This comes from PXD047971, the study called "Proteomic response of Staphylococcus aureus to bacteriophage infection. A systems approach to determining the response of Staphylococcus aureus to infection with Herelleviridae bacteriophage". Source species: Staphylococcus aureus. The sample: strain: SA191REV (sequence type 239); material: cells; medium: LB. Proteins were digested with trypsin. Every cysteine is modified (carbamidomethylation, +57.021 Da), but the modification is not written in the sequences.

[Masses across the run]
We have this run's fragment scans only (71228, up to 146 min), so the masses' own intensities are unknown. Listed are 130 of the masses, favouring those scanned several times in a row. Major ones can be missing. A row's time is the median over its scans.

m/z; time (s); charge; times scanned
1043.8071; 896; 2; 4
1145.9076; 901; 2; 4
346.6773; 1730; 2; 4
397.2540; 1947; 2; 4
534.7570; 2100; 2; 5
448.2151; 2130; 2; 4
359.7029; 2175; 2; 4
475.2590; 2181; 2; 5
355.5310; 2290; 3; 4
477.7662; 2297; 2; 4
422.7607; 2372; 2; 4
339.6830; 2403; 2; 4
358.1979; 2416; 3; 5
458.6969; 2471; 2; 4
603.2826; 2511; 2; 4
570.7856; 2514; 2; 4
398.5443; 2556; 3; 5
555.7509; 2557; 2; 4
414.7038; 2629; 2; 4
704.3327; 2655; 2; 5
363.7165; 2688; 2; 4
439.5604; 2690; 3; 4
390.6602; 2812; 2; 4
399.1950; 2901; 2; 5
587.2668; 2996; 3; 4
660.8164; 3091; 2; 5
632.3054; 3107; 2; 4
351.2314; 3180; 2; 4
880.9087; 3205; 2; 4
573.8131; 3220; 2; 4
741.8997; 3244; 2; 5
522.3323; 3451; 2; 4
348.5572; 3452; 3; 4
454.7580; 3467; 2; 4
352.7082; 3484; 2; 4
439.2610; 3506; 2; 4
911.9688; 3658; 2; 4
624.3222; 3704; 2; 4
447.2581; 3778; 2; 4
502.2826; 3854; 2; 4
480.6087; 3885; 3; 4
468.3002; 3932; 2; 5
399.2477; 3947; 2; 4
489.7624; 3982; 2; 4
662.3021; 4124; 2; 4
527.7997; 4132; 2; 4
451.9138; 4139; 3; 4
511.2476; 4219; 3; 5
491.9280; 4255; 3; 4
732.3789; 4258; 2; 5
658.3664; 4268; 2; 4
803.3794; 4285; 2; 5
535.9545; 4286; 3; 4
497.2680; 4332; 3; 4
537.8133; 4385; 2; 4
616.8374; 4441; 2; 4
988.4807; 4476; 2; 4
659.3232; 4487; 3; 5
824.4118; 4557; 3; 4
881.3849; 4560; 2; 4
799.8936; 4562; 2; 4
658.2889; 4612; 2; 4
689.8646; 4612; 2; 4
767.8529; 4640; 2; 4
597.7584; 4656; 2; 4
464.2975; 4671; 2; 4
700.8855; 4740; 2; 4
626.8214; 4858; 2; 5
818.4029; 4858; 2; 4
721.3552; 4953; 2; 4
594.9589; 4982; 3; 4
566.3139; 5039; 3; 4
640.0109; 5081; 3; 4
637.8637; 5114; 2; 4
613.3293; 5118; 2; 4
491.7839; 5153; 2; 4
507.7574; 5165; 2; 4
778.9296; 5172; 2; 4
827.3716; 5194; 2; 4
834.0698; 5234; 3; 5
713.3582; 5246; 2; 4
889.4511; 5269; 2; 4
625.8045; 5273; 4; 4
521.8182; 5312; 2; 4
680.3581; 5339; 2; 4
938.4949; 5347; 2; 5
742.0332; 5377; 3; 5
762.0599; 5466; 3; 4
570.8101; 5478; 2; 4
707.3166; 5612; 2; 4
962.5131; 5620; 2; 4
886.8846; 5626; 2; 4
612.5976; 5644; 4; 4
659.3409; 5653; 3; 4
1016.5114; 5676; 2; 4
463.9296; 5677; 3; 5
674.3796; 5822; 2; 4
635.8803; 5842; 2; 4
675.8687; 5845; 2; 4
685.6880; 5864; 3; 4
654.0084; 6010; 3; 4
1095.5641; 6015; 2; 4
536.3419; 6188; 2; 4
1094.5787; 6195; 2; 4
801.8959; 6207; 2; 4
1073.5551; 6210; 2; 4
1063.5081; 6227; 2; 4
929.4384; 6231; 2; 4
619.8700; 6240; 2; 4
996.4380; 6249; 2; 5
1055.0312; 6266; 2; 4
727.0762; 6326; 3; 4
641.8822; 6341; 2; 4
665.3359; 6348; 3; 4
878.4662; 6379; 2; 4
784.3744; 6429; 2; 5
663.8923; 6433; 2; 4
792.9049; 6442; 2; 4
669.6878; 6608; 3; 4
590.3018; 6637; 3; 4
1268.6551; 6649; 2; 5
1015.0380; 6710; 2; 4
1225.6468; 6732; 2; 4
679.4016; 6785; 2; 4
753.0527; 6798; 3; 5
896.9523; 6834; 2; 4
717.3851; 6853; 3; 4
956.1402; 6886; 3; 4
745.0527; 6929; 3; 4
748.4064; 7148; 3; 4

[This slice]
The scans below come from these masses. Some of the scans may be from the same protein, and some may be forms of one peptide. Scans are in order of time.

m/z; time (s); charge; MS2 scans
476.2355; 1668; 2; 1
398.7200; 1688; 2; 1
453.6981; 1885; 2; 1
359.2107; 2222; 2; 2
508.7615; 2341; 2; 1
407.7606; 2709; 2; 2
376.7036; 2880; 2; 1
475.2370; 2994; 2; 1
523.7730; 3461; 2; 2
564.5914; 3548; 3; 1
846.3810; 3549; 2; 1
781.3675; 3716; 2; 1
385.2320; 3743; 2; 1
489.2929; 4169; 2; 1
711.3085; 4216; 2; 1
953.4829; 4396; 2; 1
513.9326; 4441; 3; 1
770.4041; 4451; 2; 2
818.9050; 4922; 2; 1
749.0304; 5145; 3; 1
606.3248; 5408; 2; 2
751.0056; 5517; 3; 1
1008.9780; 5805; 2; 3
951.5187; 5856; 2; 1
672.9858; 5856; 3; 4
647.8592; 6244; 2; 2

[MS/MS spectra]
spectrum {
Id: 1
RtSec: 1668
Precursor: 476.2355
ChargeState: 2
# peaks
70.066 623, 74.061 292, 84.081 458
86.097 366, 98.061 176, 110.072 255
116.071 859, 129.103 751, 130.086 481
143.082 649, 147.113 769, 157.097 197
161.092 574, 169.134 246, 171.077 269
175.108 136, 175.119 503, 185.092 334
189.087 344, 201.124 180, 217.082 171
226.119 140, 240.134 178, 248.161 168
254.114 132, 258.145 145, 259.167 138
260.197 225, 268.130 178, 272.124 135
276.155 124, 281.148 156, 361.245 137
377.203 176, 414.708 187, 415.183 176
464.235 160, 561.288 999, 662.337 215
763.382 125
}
Plausible peptides:
#1 STTTPSTEK - 0.99
Protein: Peptidase T (pepT, P65805)
Ions assigned: 147.113 is y1 +K | 276.155 is y2 +E | 377.203 is y3 +T | 464.235 is y4 +S | 561.288 is y5 +P | 281.148 is y5 2+ | 662.337 is y6 +T | 763.382 is y7 +T | 189.087 is b2 +ST | 129.103 is y1-H2O | 130.086 is y1-NH3 | 258.145 is y2-H2O | 171.077 is b2-H2O | 272.124 is b3-H2O | 161.092 is a2 | 157.097 is int PS-CO | 185.092 is int PS | 415.183 is int PSTE | 70.066 is immonium P | 74.061 is immonium T | 84.081 is immonium K-NH3

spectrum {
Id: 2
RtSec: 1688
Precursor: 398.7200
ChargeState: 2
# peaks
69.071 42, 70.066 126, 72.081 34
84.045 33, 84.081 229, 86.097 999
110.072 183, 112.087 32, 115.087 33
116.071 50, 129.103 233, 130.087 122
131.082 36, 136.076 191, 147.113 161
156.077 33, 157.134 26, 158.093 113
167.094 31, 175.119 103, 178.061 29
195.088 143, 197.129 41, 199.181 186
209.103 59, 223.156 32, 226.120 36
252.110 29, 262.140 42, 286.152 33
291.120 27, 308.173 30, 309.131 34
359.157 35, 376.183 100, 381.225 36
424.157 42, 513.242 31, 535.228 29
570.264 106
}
Plausible peptides:
#1 IIGHNDK - 0.99
Protein: Conserved virulence factor B (cvfB, Q99U93)
Ions assigned: 147.113 is y1 +K | 262.140 is y2 +D | 376.183 is y3 +N | 513.242 is y4 +H | 570.264 is y5 +G | 129.103 is y1-H2O | 130.087 is y1-NH3 | 359.157 is y3-NH3 | 199.181 is a2 | 167.094 is int GH-CO | 195.088 is int GH | 252.110 is int HN | 308.173 is int IGH | 309.131 is int GHN | 424.157 is int GHND | 84.081 is immonium K-NH3 | 86.097 is immonium L/I | 110.072 is immonium H

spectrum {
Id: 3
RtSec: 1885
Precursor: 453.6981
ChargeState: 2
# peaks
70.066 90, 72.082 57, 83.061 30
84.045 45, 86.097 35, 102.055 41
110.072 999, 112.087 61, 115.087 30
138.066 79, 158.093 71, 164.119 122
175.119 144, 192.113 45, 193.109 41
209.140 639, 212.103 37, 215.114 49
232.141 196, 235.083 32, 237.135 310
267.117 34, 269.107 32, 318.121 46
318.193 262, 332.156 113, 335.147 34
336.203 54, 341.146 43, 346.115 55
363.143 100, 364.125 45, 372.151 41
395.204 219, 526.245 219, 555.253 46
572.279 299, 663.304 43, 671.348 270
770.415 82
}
Plausible peptides:
#1 ENHMYGR - 0.99
Protein: Conserved virulence factor B (cvfB, Q99U93)
Ions assigned: 175.119 is y1 +R | 232.141 is y2 +G | 395.204 is y3 +Y | 526.245 is y4 +M | 663.304 is y5 +H | 332.156 is y5 2+ | 158.093 is y1-NH3 | 215.114 is y2-NH3 | 363.143 is b3-H2O | 364.125 is b3-NH3 | 102.055 is a1 | 269.107 is int HM | 84.045 is immonium E-H2O | 110.072 is immonium H | 112.087 is immonium R-NH3
Looks chimeric with: HVVPNEGR (2+, m/z 454.24): 237.135 is b2 | 336.203 is b3 | 572.279 is y5 | 671.348 is y6 | 770.415 is y7

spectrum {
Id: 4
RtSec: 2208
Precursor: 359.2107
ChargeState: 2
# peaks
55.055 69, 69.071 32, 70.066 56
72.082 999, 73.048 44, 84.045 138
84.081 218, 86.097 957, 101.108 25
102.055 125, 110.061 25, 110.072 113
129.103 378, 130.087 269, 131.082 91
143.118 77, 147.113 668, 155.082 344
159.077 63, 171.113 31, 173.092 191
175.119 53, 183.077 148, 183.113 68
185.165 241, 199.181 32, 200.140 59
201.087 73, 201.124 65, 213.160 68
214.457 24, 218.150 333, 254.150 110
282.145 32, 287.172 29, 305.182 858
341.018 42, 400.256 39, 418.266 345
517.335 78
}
Plausible peptides:
#1 EAVISAK - 0.99
Protein: pyridoxal kinase (SAV0580, A0A0H3JTP0)
Ions assigned: 147.113 is y1 +K | 218.150 is y2 +A | 305.182 is y3 +S | 418.266 is y4 +I | 517.335 is y5 +V | 201.087 is b2 +EA | 129.103 is y1-H2O | 130.087 is y1-NH3 | 200.140 is y2-H2O | 201.124 is y2-NH3 | 287.172 is y3-H2O | 400.256 is y4-H2O | 183.077 is b2-H2O | 282.145 is b3-H2O | 102.055 is a1 | 173.092 is a2 | 131.082 is int SA-CO | 143.118 is int AV-CO | 159.077 is int SA | 171.113 is int AV | 185.165 is int VI-CO | 213.160 is int VI | 72.082 is immonium V | 84.045 is immonium E-H2O | 84.081 is immonium K-NH3 | 86.097 is immonium L/I | 101.108 is immonium K

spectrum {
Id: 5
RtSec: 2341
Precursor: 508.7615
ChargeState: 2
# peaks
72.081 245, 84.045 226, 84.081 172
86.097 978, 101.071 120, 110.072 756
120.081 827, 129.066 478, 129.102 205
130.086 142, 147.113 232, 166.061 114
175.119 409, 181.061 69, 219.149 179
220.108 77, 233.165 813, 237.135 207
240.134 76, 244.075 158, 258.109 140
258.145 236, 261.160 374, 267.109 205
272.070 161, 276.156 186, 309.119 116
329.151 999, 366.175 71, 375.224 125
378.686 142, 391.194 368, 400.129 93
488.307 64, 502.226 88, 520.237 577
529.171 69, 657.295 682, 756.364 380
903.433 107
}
Plausible peptides:
#1 IFVHESER - 0.99
Protein: Conserved virulence factor B (cvfB, Q99U93)
Ions assigned: 175.119 is y1 +R | 391.194 is y3 +SE | 520.237 is y4 +E | 657.295 is y5 +H | 329.151 is y5 2+ | 756.364 is y6 +V | 378.686 is y6 2+ | 903.433 is y7 +F | 261.160 is b2 +IF | 502.226 is y4-H2O | 233.165 is a2 | 237.135 is int VH | 267.109 is int HE | 366.175 is int VHE | 72.081 is immonium V | 84.045 is immonium E-H2O | 86.097 is immonium L/I | 110.072 is immonium H | 120.081 is immonium F

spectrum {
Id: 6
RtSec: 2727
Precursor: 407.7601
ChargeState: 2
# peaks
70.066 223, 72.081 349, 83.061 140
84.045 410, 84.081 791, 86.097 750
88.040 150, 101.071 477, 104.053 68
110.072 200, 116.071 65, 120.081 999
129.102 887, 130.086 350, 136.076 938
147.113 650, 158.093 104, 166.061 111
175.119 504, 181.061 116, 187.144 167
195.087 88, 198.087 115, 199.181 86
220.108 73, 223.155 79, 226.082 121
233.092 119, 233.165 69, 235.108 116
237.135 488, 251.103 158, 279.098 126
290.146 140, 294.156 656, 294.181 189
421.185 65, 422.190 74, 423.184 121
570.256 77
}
Plausible peptides: unidentified

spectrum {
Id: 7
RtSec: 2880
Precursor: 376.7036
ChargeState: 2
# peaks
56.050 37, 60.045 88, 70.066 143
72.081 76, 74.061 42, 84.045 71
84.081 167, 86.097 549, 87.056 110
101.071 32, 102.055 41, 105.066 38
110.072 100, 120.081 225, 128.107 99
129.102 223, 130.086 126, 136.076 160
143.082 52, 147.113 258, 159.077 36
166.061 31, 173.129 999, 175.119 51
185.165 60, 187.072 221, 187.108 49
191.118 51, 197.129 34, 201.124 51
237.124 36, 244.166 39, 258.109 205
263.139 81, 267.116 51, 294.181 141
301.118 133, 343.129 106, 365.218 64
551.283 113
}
Plausible peptides: no confident match

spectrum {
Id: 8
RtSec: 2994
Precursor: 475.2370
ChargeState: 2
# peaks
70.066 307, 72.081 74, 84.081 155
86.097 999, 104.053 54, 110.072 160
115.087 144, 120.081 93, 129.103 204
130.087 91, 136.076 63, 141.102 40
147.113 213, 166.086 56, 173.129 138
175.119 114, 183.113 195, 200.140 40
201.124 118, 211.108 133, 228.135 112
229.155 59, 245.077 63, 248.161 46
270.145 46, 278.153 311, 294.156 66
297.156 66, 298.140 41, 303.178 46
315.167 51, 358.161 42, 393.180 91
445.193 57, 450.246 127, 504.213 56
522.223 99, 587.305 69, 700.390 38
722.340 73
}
Plausible peptides:
#1 LNSIEDMK - 0.99
Protein: pyridoxal kinase (SAV0580, A0A0H3JTP0)
Ions assigned: 147.113 is y1 +K | 278.153 is y2 +M | 393.180 is y3 +D | 522.223 is y4 +E | 722.340 is y6 +SI | 228.135 is b2 +LN | 315.167 is b3 +S | 129.103 is y1-H2O | 130.087 is y1-NH3 | 504.213 is y4-H2O | 211.108 is b2-NH3 | 297.156 is b3-H2O | 298.140 is b3-NH3 | 200.140 is a2 | 173.129 is int SI-CO | 183.113 is int SI-H2O | 201.124 is int SI | 245.077 is int ED | 358.161 is int IED | 445.193 is int SIED | 84.081 is immonium K-NH3 | 86.097 is immonium L/I | 104.053 is immonium M

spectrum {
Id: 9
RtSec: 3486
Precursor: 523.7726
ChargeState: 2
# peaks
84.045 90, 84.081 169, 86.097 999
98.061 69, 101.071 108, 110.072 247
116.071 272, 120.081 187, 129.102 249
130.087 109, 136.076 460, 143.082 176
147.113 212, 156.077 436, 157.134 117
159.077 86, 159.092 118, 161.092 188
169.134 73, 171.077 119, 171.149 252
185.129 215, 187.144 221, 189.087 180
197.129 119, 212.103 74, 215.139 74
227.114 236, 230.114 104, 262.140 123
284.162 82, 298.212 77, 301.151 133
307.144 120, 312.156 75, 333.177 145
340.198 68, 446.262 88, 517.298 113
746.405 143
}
Plausible peptides:
#1 VVDPVMVCK - 0.50
#2 anything else - 0.50
Protein: pyridoxal kinase (SAV0580, A0A0H3JTP0), if the peptide is right
Ions assigned: 147.113 is y1 +K | 307.144 is y2 +C | 129.102 is y1-H2O | 130.087 is y1-NH3 | 171.149 is a2 | 84.081 is immonium K-NH3

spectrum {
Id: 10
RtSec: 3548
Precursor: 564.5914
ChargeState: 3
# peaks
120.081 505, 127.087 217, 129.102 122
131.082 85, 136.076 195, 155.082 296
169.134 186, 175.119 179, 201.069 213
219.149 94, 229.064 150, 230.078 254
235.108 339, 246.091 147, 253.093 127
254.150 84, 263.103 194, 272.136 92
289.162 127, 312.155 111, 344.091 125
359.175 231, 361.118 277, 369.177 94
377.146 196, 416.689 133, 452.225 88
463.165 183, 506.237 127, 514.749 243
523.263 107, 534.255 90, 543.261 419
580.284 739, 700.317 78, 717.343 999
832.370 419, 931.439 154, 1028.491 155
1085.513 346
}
Plausible peptides:
#1 MNDFVGPVDHGAYNR - 0.99
Protein: pyridoxal kinase (SAV0580, A0A0H3JTP0)
Ions assigned: 175.119 is y1 +R | 289.162 is y2 +N | 452.225 is y3 +Y | 523.263 is y4 +A | 580.284 is y5 +G | 717.343 is y6 +H | 359.175 is y6 2+ | 832.370 is y7 +D | 416.689 is y7 2+ | 931.439 is y8 +V | 1028.491 is y9 +P | 514.749 is y9 2+ | 1085.513 is y10 +G | 543.261 is y10 2+ | 246.091 is b2 +MN | 361.118 is b3 +D | 272.136 is y2-NH3 | 506.237 is y4-NH3 | 700.317 is y6-NH3 | 534.255 is y10-H2O 2+ | 229.064 is b2-NH3 | 344.091 is b3-NH3 | 127.087 is int GP-CO | 155.082 is int GP | 230.078 is int ND | 235.108 is int AY | 253.093 is int DH | 254.150 is int VGP | 263.103 is int DF | 312.155 is int PVD | 369.177 is int GPVD | 377.146 is int NDF | 120.081 is immonium F | 136.076 is immonium Y

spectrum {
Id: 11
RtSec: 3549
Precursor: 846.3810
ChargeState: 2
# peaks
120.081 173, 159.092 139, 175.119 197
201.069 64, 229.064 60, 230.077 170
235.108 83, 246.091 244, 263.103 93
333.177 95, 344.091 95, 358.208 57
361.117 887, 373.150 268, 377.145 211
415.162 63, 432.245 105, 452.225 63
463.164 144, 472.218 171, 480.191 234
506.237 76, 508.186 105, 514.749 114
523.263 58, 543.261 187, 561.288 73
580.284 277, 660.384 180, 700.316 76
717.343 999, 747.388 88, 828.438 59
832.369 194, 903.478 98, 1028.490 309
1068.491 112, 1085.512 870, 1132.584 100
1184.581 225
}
The same neutral mass as scan 10, at another charge and at about the same time. The peaks in common include scan 10's y4, y5, y6, y7, y9, y9 2+, y10 and y10 2+.
Plausible peptides:
#1 MNDFVGPVDHGAYNR - 0.99
Protein: pyridoxal kinase (SAV0580, A0A0H3JTP0)
Ions assigned: 175.119 is y1 +R | 452.225 is y3 +YN | 523.263 is y4 +A | 580.284 is y5 +G | 717.343 is y6 +H | 832.369 is y7 +D | 1028.490 is y9 +PV | 514.749 is y9 2+ | 1085.512 is y10 +G | 543.261 is y10 2+ | 1184.581 is y11 +V | 246.091 is b2 +MN | 361.117 is b3 +D | 508.186 is b4 +F | 506.237 is y4-NH3 | 700.316 is y6-NH3 | 1068.491 is y10-NH3 | 229.064 is b2-NH3 | 344.091 is b3-NH3 | 480.191 is a4 | 230.077 is int ND | 235.108 is int AY | 263.103 is int DF | 377.145 is int NDF | 120.081 is immonium F

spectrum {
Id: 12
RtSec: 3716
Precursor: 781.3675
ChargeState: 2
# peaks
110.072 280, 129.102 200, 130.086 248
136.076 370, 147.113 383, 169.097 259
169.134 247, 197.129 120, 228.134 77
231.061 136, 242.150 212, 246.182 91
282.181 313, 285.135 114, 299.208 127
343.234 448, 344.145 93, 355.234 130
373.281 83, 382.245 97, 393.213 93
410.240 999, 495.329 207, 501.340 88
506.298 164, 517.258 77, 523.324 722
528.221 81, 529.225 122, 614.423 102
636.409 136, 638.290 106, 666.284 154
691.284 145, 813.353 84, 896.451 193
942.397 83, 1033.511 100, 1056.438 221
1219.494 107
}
Plausible peptides:
#1 DDINAHFENYPVK - 0.99
Protein: Peptidase T (pepT, P65805)
Ions assigned: 147.113 is y1 +K | 246.182 is y2 +V | 343.234 is y3 +P | 506.298 is y4 +Y | 896.451 is y7 +FEN | 1033.511 is y8 +H | 517.258 is y8 2+ | 231.061 is b2 +DD | 344.145 is b3 +I | 529.225 is b5 +NA | 666.284 is b6 +H | 813.353 is b7 +F | 942.397 is b8 +E | 1056.438 is b9 +N | 1219.494 is b10 +Y | 129.102 is y1-H2O | 130.086 is y1-NH3 | 638.290 is a6 | 169.134 is int PV-CO | 197.129 is int PV | 228.134 is int IN | 285.135 is int HF | 528.221 is int HFEN | 110.072 is immonium H | 136.076 is immonium Y

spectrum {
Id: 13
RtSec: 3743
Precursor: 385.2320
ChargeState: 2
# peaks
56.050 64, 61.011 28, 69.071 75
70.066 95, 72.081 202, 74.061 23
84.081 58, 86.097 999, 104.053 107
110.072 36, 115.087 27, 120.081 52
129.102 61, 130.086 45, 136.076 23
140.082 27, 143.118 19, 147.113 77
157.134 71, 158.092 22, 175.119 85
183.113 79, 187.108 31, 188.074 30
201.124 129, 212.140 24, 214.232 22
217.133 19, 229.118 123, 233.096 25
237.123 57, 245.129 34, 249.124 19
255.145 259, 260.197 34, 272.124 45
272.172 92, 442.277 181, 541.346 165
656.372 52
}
Plausible peptides:
#1 IDVGLPR - 0.99
Protein: Conserved virulence factor B (cvfB, Q99U93)
Ions assigned: 175.119 is y1 +R | 272.172 is y2 +P | 442.277 is y4 +GL | 541.346 is y5 +V | 656.372 is y6 +D | 229.118 is b2 +ID | 158.092 is y1-NH3 | 255.145 is y2-NH3 | 201.124 is a2 | 272.124 is int DVG | 70.066 is immonium P | 72.081 is immonium V | 86.097 is immonium L/I

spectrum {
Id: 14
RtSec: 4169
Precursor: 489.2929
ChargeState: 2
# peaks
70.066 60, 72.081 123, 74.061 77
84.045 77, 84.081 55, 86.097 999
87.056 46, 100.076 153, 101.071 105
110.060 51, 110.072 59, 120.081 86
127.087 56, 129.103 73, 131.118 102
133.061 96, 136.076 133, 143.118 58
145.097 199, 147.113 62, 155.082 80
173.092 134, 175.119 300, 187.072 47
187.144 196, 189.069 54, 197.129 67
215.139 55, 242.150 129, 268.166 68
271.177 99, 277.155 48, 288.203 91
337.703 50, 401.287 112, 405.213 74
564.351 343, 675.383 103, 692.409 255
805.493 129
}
Plausible peptides:
#1 ATLQYIIR - 0.99
Protein: Peptidase T (pepT, P65805)
Ions assigned: 175.119 is y1 +R | 288.203 is y2 +I | 401.287 is y3 +I | 564.351 is y4 +Y | 692.409 is y5 +Q | 805.493 is y6 +L | 173.092 is b2 +AT | 271.177 is y2-NH3 | 675.383 is y5-NH3 | 155.082 is b2-H2O | 268.166 is b3-H2O | 145.097 is a2 | 187.144 is int TL-CO | 197.129 is int TL-H2O | 215.139 is int TL | 242.150 is int LQ | 277.155 is int YI | 405.213 is int LQY | 74.061 is immonium T | 84.045 is immonium Q-NH3 | 86.097 is immonium L/I | 101.071 is immonium Q | 136.076 is immonium Y

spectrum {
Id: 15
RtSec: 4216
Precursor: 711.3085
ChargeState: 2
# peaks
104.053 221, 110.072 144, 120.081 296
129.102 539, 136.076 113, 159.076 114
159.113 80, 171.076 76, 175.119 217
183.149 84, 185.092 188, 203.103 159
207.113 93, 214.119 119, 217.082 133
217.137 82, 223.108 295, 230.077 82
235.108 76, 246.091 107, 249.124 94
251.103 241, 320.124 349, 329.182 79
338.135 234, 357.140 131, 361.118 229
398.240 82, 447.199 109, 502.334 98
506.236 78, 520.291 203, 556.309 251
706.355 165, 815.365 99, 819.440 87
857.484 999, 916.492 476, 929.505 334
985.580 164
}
Against scan 11, the neutral mass is about 270.14 Da lighter. The peaks in common include that scan's b2 and b3. Shifted by that mass: scan 11's y6 to 447.199 (y4 here), y10 to 815.365 (y8 here).
Plausible peptides:
#1 MNDFVGPVDHGAY - 0.65
#2 anything else - 0.35
Protein: pyridoxal kinase (SAV0580, A0A0H3JTP0), if the peptide is right
Ions assigned: 447.199 is y4 | 815.365 is y8 | 246.091 is b2 +MN | 361.118 is b3 +D | 235.108 is y2-H2O | 104.053 is immonium M | 110.072 is immonium H | 120.081 is immonium F | 136.076 is immonium Y

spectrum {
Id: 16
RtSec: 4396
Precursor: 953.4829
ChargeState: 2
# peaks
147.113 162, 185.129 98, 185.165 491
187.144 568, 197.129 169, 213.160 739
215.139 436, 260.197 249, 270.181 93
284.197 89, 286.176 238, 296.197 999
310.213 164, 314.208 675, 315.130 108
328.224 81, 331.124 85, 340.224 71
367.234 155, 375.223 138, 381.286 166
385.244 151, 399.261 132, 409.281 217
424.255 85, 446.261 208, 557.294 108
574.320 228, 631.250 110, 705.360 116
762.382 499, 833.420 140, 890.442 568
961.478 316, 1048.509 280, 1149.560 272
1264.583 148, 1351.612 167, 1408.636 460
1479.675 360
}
Plausible peptides:
#1 VLTIAGSDTSAGAGMQADLK - 0.99
Protein: pyridoxal kinase (SAV0580, A0A0H3JTP0)
Ions assigned: 147.113 is y1 +K | 260.197 is y2 +L | 375.223 is y3 +D | 446.261 is y4 +A | 574.320 is y5 +Q | 705.360 is y6 +M | 762.382 is y7 +G | 833.420 is y8 +A | 890.442 is y9 +G | 961.478 is y10 +A | 1048.509 is y11 +S | 1149.560 is y12 +T | 1264.583 is y13 +D | 1351.612 is y14 +S | 1408.636 is y15 +G | 1479.675 is y16 +A | 213.160 is b2 +VL | 314.208 is b3 +T | 557.294 is y5-NH3 | 296.197 is b3-H2O | 409.281 is b4-H2O | 185.165 is a2 | 185.129 is int IA | 187.144 is int LT-CO | 197.129 is int LT-H2O | 215.139 is int LT | 286.176 is int TIA | 310.213 is int LTI-H2O | 315.130 is int QAD | 328.224 is int LTI | 331.124 is int AGSD | 399.261 is int LTIA

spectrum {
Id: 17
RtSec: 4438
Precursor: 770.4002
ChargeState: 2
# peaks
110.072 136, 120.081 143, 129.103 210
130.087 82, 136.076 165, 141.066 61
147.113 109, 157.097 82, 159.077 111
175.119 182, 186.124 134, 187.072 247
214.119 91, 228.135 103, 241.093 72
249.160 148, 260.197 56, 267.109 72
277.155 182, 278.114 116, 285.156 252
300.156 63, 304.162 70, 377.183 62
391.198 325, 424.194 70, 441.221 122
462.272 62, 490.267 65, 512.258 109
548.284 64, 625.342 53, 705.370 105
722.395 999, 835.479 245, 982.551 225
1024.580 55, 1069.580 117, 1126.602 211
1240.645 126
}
Plausible peptides:
#1 GELNGSFLPLAHER - 0.99
Protein: Conserved virulence factor B (cvfB, Q99U93)
Ions assigned: 175.119 is y1 +R | 304.162 is y2 +E | 441.221 is y3 +H | 512.258 is y4 +A | 625.342 is y5 +L | 722.395 is y6 +P | 835.479 is y7 +L | 982.551 is y8 +F | 1069.580 is y9 +S | 1126.602 is y10 +G | 1240.645 is y11 +N | 187.072 is b2 +GE | 300.156 is b3 +L | 424.194 is y3-NH3 | 705.370 is y6-NH3 | 159.077 is a2 | 228.135 is int LN | 267.109 is int HE | 285.156 is int LNG | 548.284 is int PLAHE | 110.072 is immonium H | 120.081 is immonium F

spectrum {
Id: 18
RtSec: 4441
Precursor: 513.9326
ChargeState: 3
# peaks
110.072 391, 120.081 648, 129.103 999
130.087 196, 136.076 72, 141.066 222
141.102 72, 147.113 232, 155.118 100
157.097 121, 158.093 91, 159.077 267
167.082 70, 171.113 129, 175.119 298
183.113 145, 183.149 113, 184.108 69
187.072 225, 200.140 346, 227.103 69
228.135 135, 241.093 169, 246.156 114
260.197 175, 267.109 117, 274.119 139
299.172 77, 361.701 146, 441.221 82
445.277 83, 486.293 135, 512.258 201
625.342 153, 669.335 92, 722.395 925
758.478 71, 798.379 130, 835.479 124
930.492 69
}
The same neutral mass as scan 17, at another charge and at about the same time. The peaks in common include that scan's b2, y1, y3, y4, y5, y6 and y7.
Plausible peptides:
#1 GELNGSFLPLAHER - 0.90
Protein: Conserved virulence factor B (cvfB, Q99U93)
Ions assigned: 175.119 is y1 +R | 441.221 is y3 +HE | 512.258 is y4 +A | 625.342 is y5 +L | 722.395 is y6 +P | 361.701 is y6 2+ | 835.479 is y7 +L | 187.072 is b2 +GE | 158.093 is y1-NH3 | 159.077 is a2 | 200.140 is int LN-CO | 228.135 is int LN | 267.109 is int HE | 110.072 is immonium H | 120.081 is immonium F

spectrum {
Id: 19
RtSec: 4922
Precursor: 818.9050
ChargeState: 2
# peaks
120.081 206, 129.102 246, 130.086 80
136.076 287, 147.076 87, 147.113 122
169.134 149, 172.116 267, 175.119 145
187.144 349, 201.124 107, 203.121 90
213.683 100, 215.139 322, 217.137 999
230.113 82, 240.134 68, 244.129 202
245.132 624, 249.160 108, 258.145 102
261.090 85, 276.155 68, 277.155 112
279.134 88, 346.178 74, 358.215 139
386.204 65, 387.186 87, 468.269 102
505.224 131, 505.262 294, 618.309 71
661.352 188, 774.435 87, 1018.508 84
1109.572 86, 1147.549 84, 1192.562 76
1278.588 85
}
Plausible peptides:
#1 TLMVTDGTSLLGADDK - 0.90
Protein: Peptidase T (pepT, P65805)
Ions assigned: 147.113 is y1 +K | 505.224 is y5 | 618.309 is y6 +L | 1192.562 is y12 | 215.139 is b2 +TL | 346.178 is b3 +M | 129.102 is y1-H2O | 130.086 is y1-NH3 | 244.129 is y2-H2O | 187.144 is a2

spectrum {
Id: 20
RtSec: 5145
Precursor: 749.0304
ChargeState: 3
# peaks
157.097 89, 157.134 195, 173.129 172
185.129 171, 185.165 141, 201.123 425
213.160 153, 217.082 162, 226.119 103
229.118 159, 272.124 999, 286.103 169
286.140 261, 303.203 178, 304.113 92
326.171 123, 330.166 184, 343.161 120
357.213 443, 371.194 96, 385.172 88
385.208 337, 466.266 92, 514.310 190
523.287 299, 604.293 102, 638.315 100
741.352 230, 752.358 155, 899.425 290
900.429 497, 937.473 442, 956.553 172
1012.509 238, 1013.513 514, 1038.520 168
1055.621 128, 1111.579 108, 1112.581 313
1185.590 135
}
Plausible peptides:
#1 LASESVVENMFTPVHDDNLK - 0.90
Protein: Conserved virulence factor B (cvfB, Q99U93)
Ions assigned: 604.293 is y5 | 741.352 is y6 +H | 937.473 is y8 +PV | 1038.520 is y9 +T | 1185.590 is y10 +F | 185.129 is b2 +LA | 357.213 is y3-NH3 | 157.134 is a2 | 286.103 is int SES-H2O | 304.113 is int SES | 343.161 is int VEN

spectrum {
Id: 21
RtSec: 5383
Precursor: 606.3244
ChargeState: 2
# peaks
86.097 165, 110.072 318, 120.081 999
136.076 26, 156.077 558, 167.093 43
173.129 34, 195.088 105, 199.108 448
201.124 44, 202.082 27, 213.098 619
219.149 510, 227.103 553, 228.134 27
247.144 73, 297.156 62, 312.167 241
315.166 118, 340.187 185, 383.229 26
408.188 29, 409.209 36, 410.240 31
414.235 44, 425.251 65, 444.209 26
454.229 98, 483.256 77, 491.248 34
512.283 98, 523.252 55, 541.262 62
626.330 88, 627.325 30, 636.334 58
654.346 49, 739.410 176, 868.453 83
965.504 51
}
Plausible peptides:
#1 VFPELNSLVGH - 0.99
Protein: Peptidase T (pepT, P65805)
Ions assigned: 156.077 is y1 +H | 213.098 is y2 +G | 312.167 is y3 +V | 425.251 is y4 +L | 512.283 is y5 +S | 626.330 is y6 +N | 739.410 is y7 +L | 868.453 is y8 +E | 965.504 is y9 +P | 483.256 is y9 2+ | 247.144 is b2 +VF | 195.088 is y2-H2O | 219.149 is a2 | 173.129 is int SL-CO | 199.108 is int PE-CO | 201.124 is int SL | 202.082 is int NS | 227.103 is int PE | 228.134 is int LN | 297.156 is int LNS-H2O | 315.166 is int LNS | 340.187 is int PEL | 414.235 is int NSLV | 444.209 is int ELNS | 454.229 is int PELN | 541.262 is int PELNS | 654.346 is int PELNSL | 86.097 is immonium L/I | 110.072 is immonium H | 120.081 is immonium F

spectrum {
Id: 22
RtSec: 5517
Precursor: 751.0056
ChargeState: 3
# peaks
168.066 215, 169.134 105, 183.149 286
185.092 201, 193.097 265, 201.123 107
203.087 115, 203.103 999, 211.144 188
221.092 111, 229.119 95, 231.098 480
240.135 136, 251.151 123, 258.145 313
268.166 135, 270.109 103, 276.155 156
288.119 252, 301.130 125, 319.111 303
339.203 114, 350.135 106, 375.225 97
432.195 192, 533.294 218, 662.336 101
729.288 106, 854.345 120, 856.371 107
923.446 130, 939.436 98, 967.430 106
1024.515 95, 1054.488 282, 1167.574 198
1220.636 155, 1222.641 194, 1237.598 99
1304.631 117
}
Plausible peptides:
#1 TEGYEGFYHLMNFEGTVEK - 0.99
Protein: Peptidase T (pepT, P65805)
Ions assigned: 276.155 is y2 +EK | 375.225 is y3 +V | 533.294 is y5 +GT | 662.336 is y6 +E | 923.446 is y8 +NF | 1054.488 is y9 +M | 1167.574 is y10 +L | 1304.631 is y11 +H | 231.098 is b2 +TE | 288.119 is b3 +G | 258.145 is y2-H2O | 270.109 is b3-H2O | 203.103 is a2 | 193.097 is int GY-CO | 201.123 is int TV | 221.092 is int GY | 229.119 is int VE | 251.151 is int HL | 301.130 is int YH | 350.135 is int EGY

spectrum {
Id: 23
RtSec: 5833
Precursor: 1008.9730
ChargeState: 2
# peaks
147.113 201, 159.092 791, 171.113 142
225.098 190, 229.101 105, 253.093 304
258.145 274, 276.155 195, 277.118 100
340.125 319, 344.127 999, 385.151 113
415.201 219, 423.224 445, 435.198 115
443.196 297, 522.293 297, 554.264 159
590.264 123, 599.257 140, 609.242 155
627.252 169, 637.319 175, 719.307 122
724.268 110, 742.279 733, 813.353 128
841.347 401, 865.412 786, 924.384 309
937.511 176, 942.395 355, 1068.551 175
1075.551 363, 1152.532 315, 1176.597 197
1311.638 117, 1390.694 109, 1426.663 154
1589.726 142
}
Plausible peptides:
#1 DTWSHDVTPLPMDVFEK - 0.99
Protein: pyridoxal kinase (SAV0580, A0A0H3JTP0)
Ions assigned: 147.113 is y1 +K | 276.155 is y2 +E | 423.224 is y3 +F | 522.293 is y4 +V | 637.319 is y5 +D | 865.412 is y7 +PM | 1075.551 is y9 +PL | 1176.597 is y10 +T | 1390.694 is y12 +DV | 627.252 is b5 | 742.279 is b6 +D | 841.347 is b7 +V | 942.395 is b8 +T | 1152.532 is b10 +PL | 258.145 is y2-H2O | 385.151 is b3-H2O | 609.242 is b5-H2O | 724.268 is b6-H2O | 924.384 is b8-H2O | 599.257 is a5 | 813.353 is a7 | 225.098 is int SH | 229.101 is int PM | 253.093 is int HD | 277.118 is int FE | 340.125 is int SHD | 344.127 is int PMD | 443.196 is int PMDV | 554.264 is int PLPMD | 590.264 is int PMDVF | 719.307 is int PMDVFE | 159.092 is immonium W
Looks chimeric with: VAAWYDNEMSYTAQLVR (2+, m/z 1008.98): 171.113 is b2 | 937.511 is y8 | 1068.551 is y9 | 1311.638 is y11 | 1426.663 is y12 | 1589.726 is y13

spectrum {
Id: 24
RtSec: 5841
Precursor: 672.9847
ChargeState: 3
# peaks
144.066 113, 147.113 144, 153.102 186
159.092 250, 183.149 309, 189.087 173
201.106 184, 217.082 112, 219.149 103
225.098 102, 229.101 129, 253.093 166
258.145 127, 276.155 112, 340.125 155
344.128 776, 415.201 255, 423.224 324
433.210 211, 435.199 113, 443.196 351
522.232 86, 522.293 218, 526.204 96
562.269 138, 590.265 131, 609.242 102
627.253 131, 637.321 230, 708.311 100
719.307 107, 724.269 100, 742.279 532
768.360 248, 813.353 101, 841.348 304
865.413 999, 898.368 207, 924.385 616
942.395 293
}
The same neutral mass as scan 23, in a different charge state and at about the same time. Shared peaks include scan 23's b7, b8, y1, y2, y3, y4, y5 and y7.
Plausible peptides:
#1 DTWSHDVTPLPMDVFEK - 0.99
Protein: pyridoxal kinase (SAV0580, A0A0H3JTP0)
Ions assigned: 147.113 is y1 +K | 276.155 is y2 +E | 423.224 is y3 +F | 522.293 is y4 +V | 637.321 is y5 +D | 768.360 is y6 +M | 865.413 is y7 +P | 433.210 is y7 2+ | 217.082 is b2 +DT | 627.253 is b5 +WSH | 742.279 is b6 +D | 841.348 is b7 +V | 942.395 is b8 +T | 258.145 is y2-H2O | 609.242 is b5-H2O | 724.269 is b6-H2O | 924.385 is b8-H2O | 189.087 is a2 | 813.353 is a7 | 201.106 is int PM-CO | 225.098 is int SH | 229.101 is int PM | 253.093 is int HD | 340.125 is int SHD | 344.128 is int PMD | 443.196 is int PMDV | 526.204 is int WSHD | 590.265 is int PMDVF | 719.307 is int PMDVFE | 159.092 is immonium W

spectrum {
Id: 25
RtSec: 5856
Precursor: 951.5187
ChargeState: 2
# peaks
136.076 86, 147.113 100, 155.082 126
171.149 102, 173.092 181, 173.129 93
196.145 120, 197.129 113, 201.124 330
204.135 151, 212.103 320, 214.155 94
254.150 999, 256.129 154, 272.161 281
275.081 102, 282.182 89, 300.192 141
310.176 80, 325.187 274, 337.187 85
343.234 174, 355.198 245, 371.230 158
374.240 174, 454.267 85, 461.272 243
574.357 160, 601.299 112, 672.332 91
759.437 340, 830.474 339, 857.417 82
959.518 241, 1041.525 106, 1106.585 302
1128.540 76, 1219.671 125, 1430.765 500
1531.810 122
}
Plausible peptides:
#1 ATVVTPNLFEAGQLSGLGK - 0.99
Protein: pyridoxal kinase (SAV0580, A0A0H3JTP0)
Ions assigned: 147.113 is y1 +K | 204.135 is y2 +G | 374.240 is y4 +GL | 461.272 is y5 +S | 574.357 is y6 +L | 759.437 is y8 +GQ | 830.474 is y9 +A | 959.518 is y10 +E | 1106.585 is y11 +F | 1219.671 is y12 +L | 1430.765 is y14 +PN | 1531.810 is y15 +T | 173.092 is b2 +AT | 272.161 is b3 +V | 371.230 is b4 +V | 300.192 is y3-NH3 | 155.082 is b2-H2O | 254.150 is b3-H2O | 454.267 is b5-H2O | 343.234 is a4 | 173.129 is int TV-CO | 201.124 is int TV | 212.103 is int PN | 325.187 is int PNL | 601.299 is int PNLFE | 672.332 is int PNLFEA

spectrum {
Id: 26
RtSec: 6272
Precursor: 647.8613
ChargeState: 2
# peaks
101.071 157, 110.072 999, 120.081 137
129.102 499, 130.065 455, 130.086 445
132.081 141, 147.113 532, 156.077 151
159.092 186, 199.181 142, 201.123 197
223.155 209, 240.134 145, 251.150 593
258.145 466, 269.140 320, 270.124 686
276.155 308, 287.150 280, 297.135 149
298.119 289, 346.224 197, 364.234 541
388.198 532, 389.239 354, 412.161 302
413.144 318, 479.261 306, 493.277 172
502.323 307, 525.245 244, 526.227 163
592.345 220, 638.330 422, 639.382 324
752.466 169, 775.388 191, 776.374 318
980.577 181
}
Plausible peptides:
#1 QWDLLHLLEK - 0.99
Protein: Peptidase T (pepT, P65805)
Ions assigned: 147.113 is y1 +K | 276.155 is y2 +E | 389.239 is y3 +L | 502.323 is y4 +L | 639.382 is y5 +H | 752.466 is y6 +L | 980.577 is y8 +DL | 129.102 is y1-H2O | 130.086 is y1-NH3 | 258.145 is y2-H2O | 297.135 is b2-H2O | 298.119 is b2-NH3 | 412.161 is b3-H2O | 413.144 is b3-NH3 | 525.245 is b4-H2O | 526.227 is b4-NH3 | 638.330 is b5-H2O | 775.388 is b6-H2O | 776.374 is b6-NH3 | 388.198 is b6-H2O 2+ | 101.071 is a1 | 287.150 is a2 | 223.155 is int LH-CO | 251.150 is int LH | 364.234 is int LLH | 479.261 is int DLLH | 493.277 is int HLLE | 110.072 is immonium H | 159.092 is immonium W

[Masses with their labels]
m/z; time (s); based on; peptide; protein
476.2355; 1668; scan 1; STTTPSTEK; pepT
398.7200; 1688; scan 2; IIGHNDK; cvfB
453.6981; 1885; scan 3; ENHMYGR; cvfB
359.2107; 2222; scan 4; EAVISAK; pyridoxal kinase (A0A0H3JTP0)
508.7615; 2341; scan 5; IFVHESER; cvfB
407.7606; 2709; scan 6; not assigned; -
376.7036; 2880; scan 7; not assigned; -
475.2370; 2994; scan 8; LNSIEDMK; pyridoxal kinase (A0A0H3JTP0)
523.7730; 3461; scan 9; VVDPVMVCK (uncertain); pyridoxal kinase (A0A0H3JTP0), if the peptide is right
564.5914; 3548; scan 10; MNDFVGPVDHGAYNR; pyridoxal kinase (A0A0H3JTP0)
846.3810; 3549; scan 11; MNDFVGPVDHGAYNR; pyridoxal kinase (A0A0H3JTP0)
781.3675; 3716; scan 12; DDINAHFENYPVK; pepT
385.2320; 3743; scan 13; IDVGLPR; cvfB
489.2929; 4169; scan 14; ATLQYIIR; pepT
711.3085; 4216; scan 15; MNDFVGPVDHGAY (uncertain); pyridoxal kinase (A0A0H3JTP0), if the peptide is right
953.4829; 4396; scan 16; VLTIAGSDTSAGAGMQADLK; pyridoxal kinase (A0A0H3JTP0)
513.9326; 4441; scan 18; GELNGSFLPLAHER; cvfB
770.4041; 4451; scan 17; GELNGSFLPLAHER; cvfB
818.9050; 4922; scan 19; TLMVTDGTSLLGADDK; pepT
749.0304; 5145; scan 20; LASESVVENMFTPVHDDNLK; cvfB
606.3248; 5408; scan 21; VFPELNSLVGH; pepT
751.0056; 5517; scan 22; TEGYEGFYHLMNFEGTVEK; pepT
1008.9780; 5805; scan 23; DTWSHDVTPLPMDVFEK; pyridoxal kinase (A0A0H3JTP0)
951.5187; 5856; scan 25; ATVVTPNLFEAGQLSGLGK; pyridoxal kinase (A0A0H3JTP0)
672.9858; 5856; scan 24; DTWSHDVTPLPMDVFEK; pyridoxal kinase (A0A0H3JTP0)
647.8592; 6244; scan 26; QWDLLHLLEK; pepT

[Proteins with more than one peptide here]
- Scans 1, 12, 14, 19, 21, 22 and 26: 7 peptides of Peptidase T (pepT, P65805). These scans cover residues 23-41, 116-142, 255-281 and 300-312 of its 408 residues.
- Scans 2, 3, 5, 13, 17, 18 and 20: 6 peptides of Conserved virulence factor B (cvfB, Q99U93). These scans cover residues 94-100, 132-158, 184-191 and 205-225 of its 300 residues.
- Scans 4, 8, 10, 11, 16, 23, 24 and 25: 6 peptides of pyridoxal kinase (SAV0580, A0A0H3JTP0). These scans cover residues 6-25, 47-63, 133-159, 232-238 and 251-265 of its 276 residues. Scans 9 and 15 may belong here too.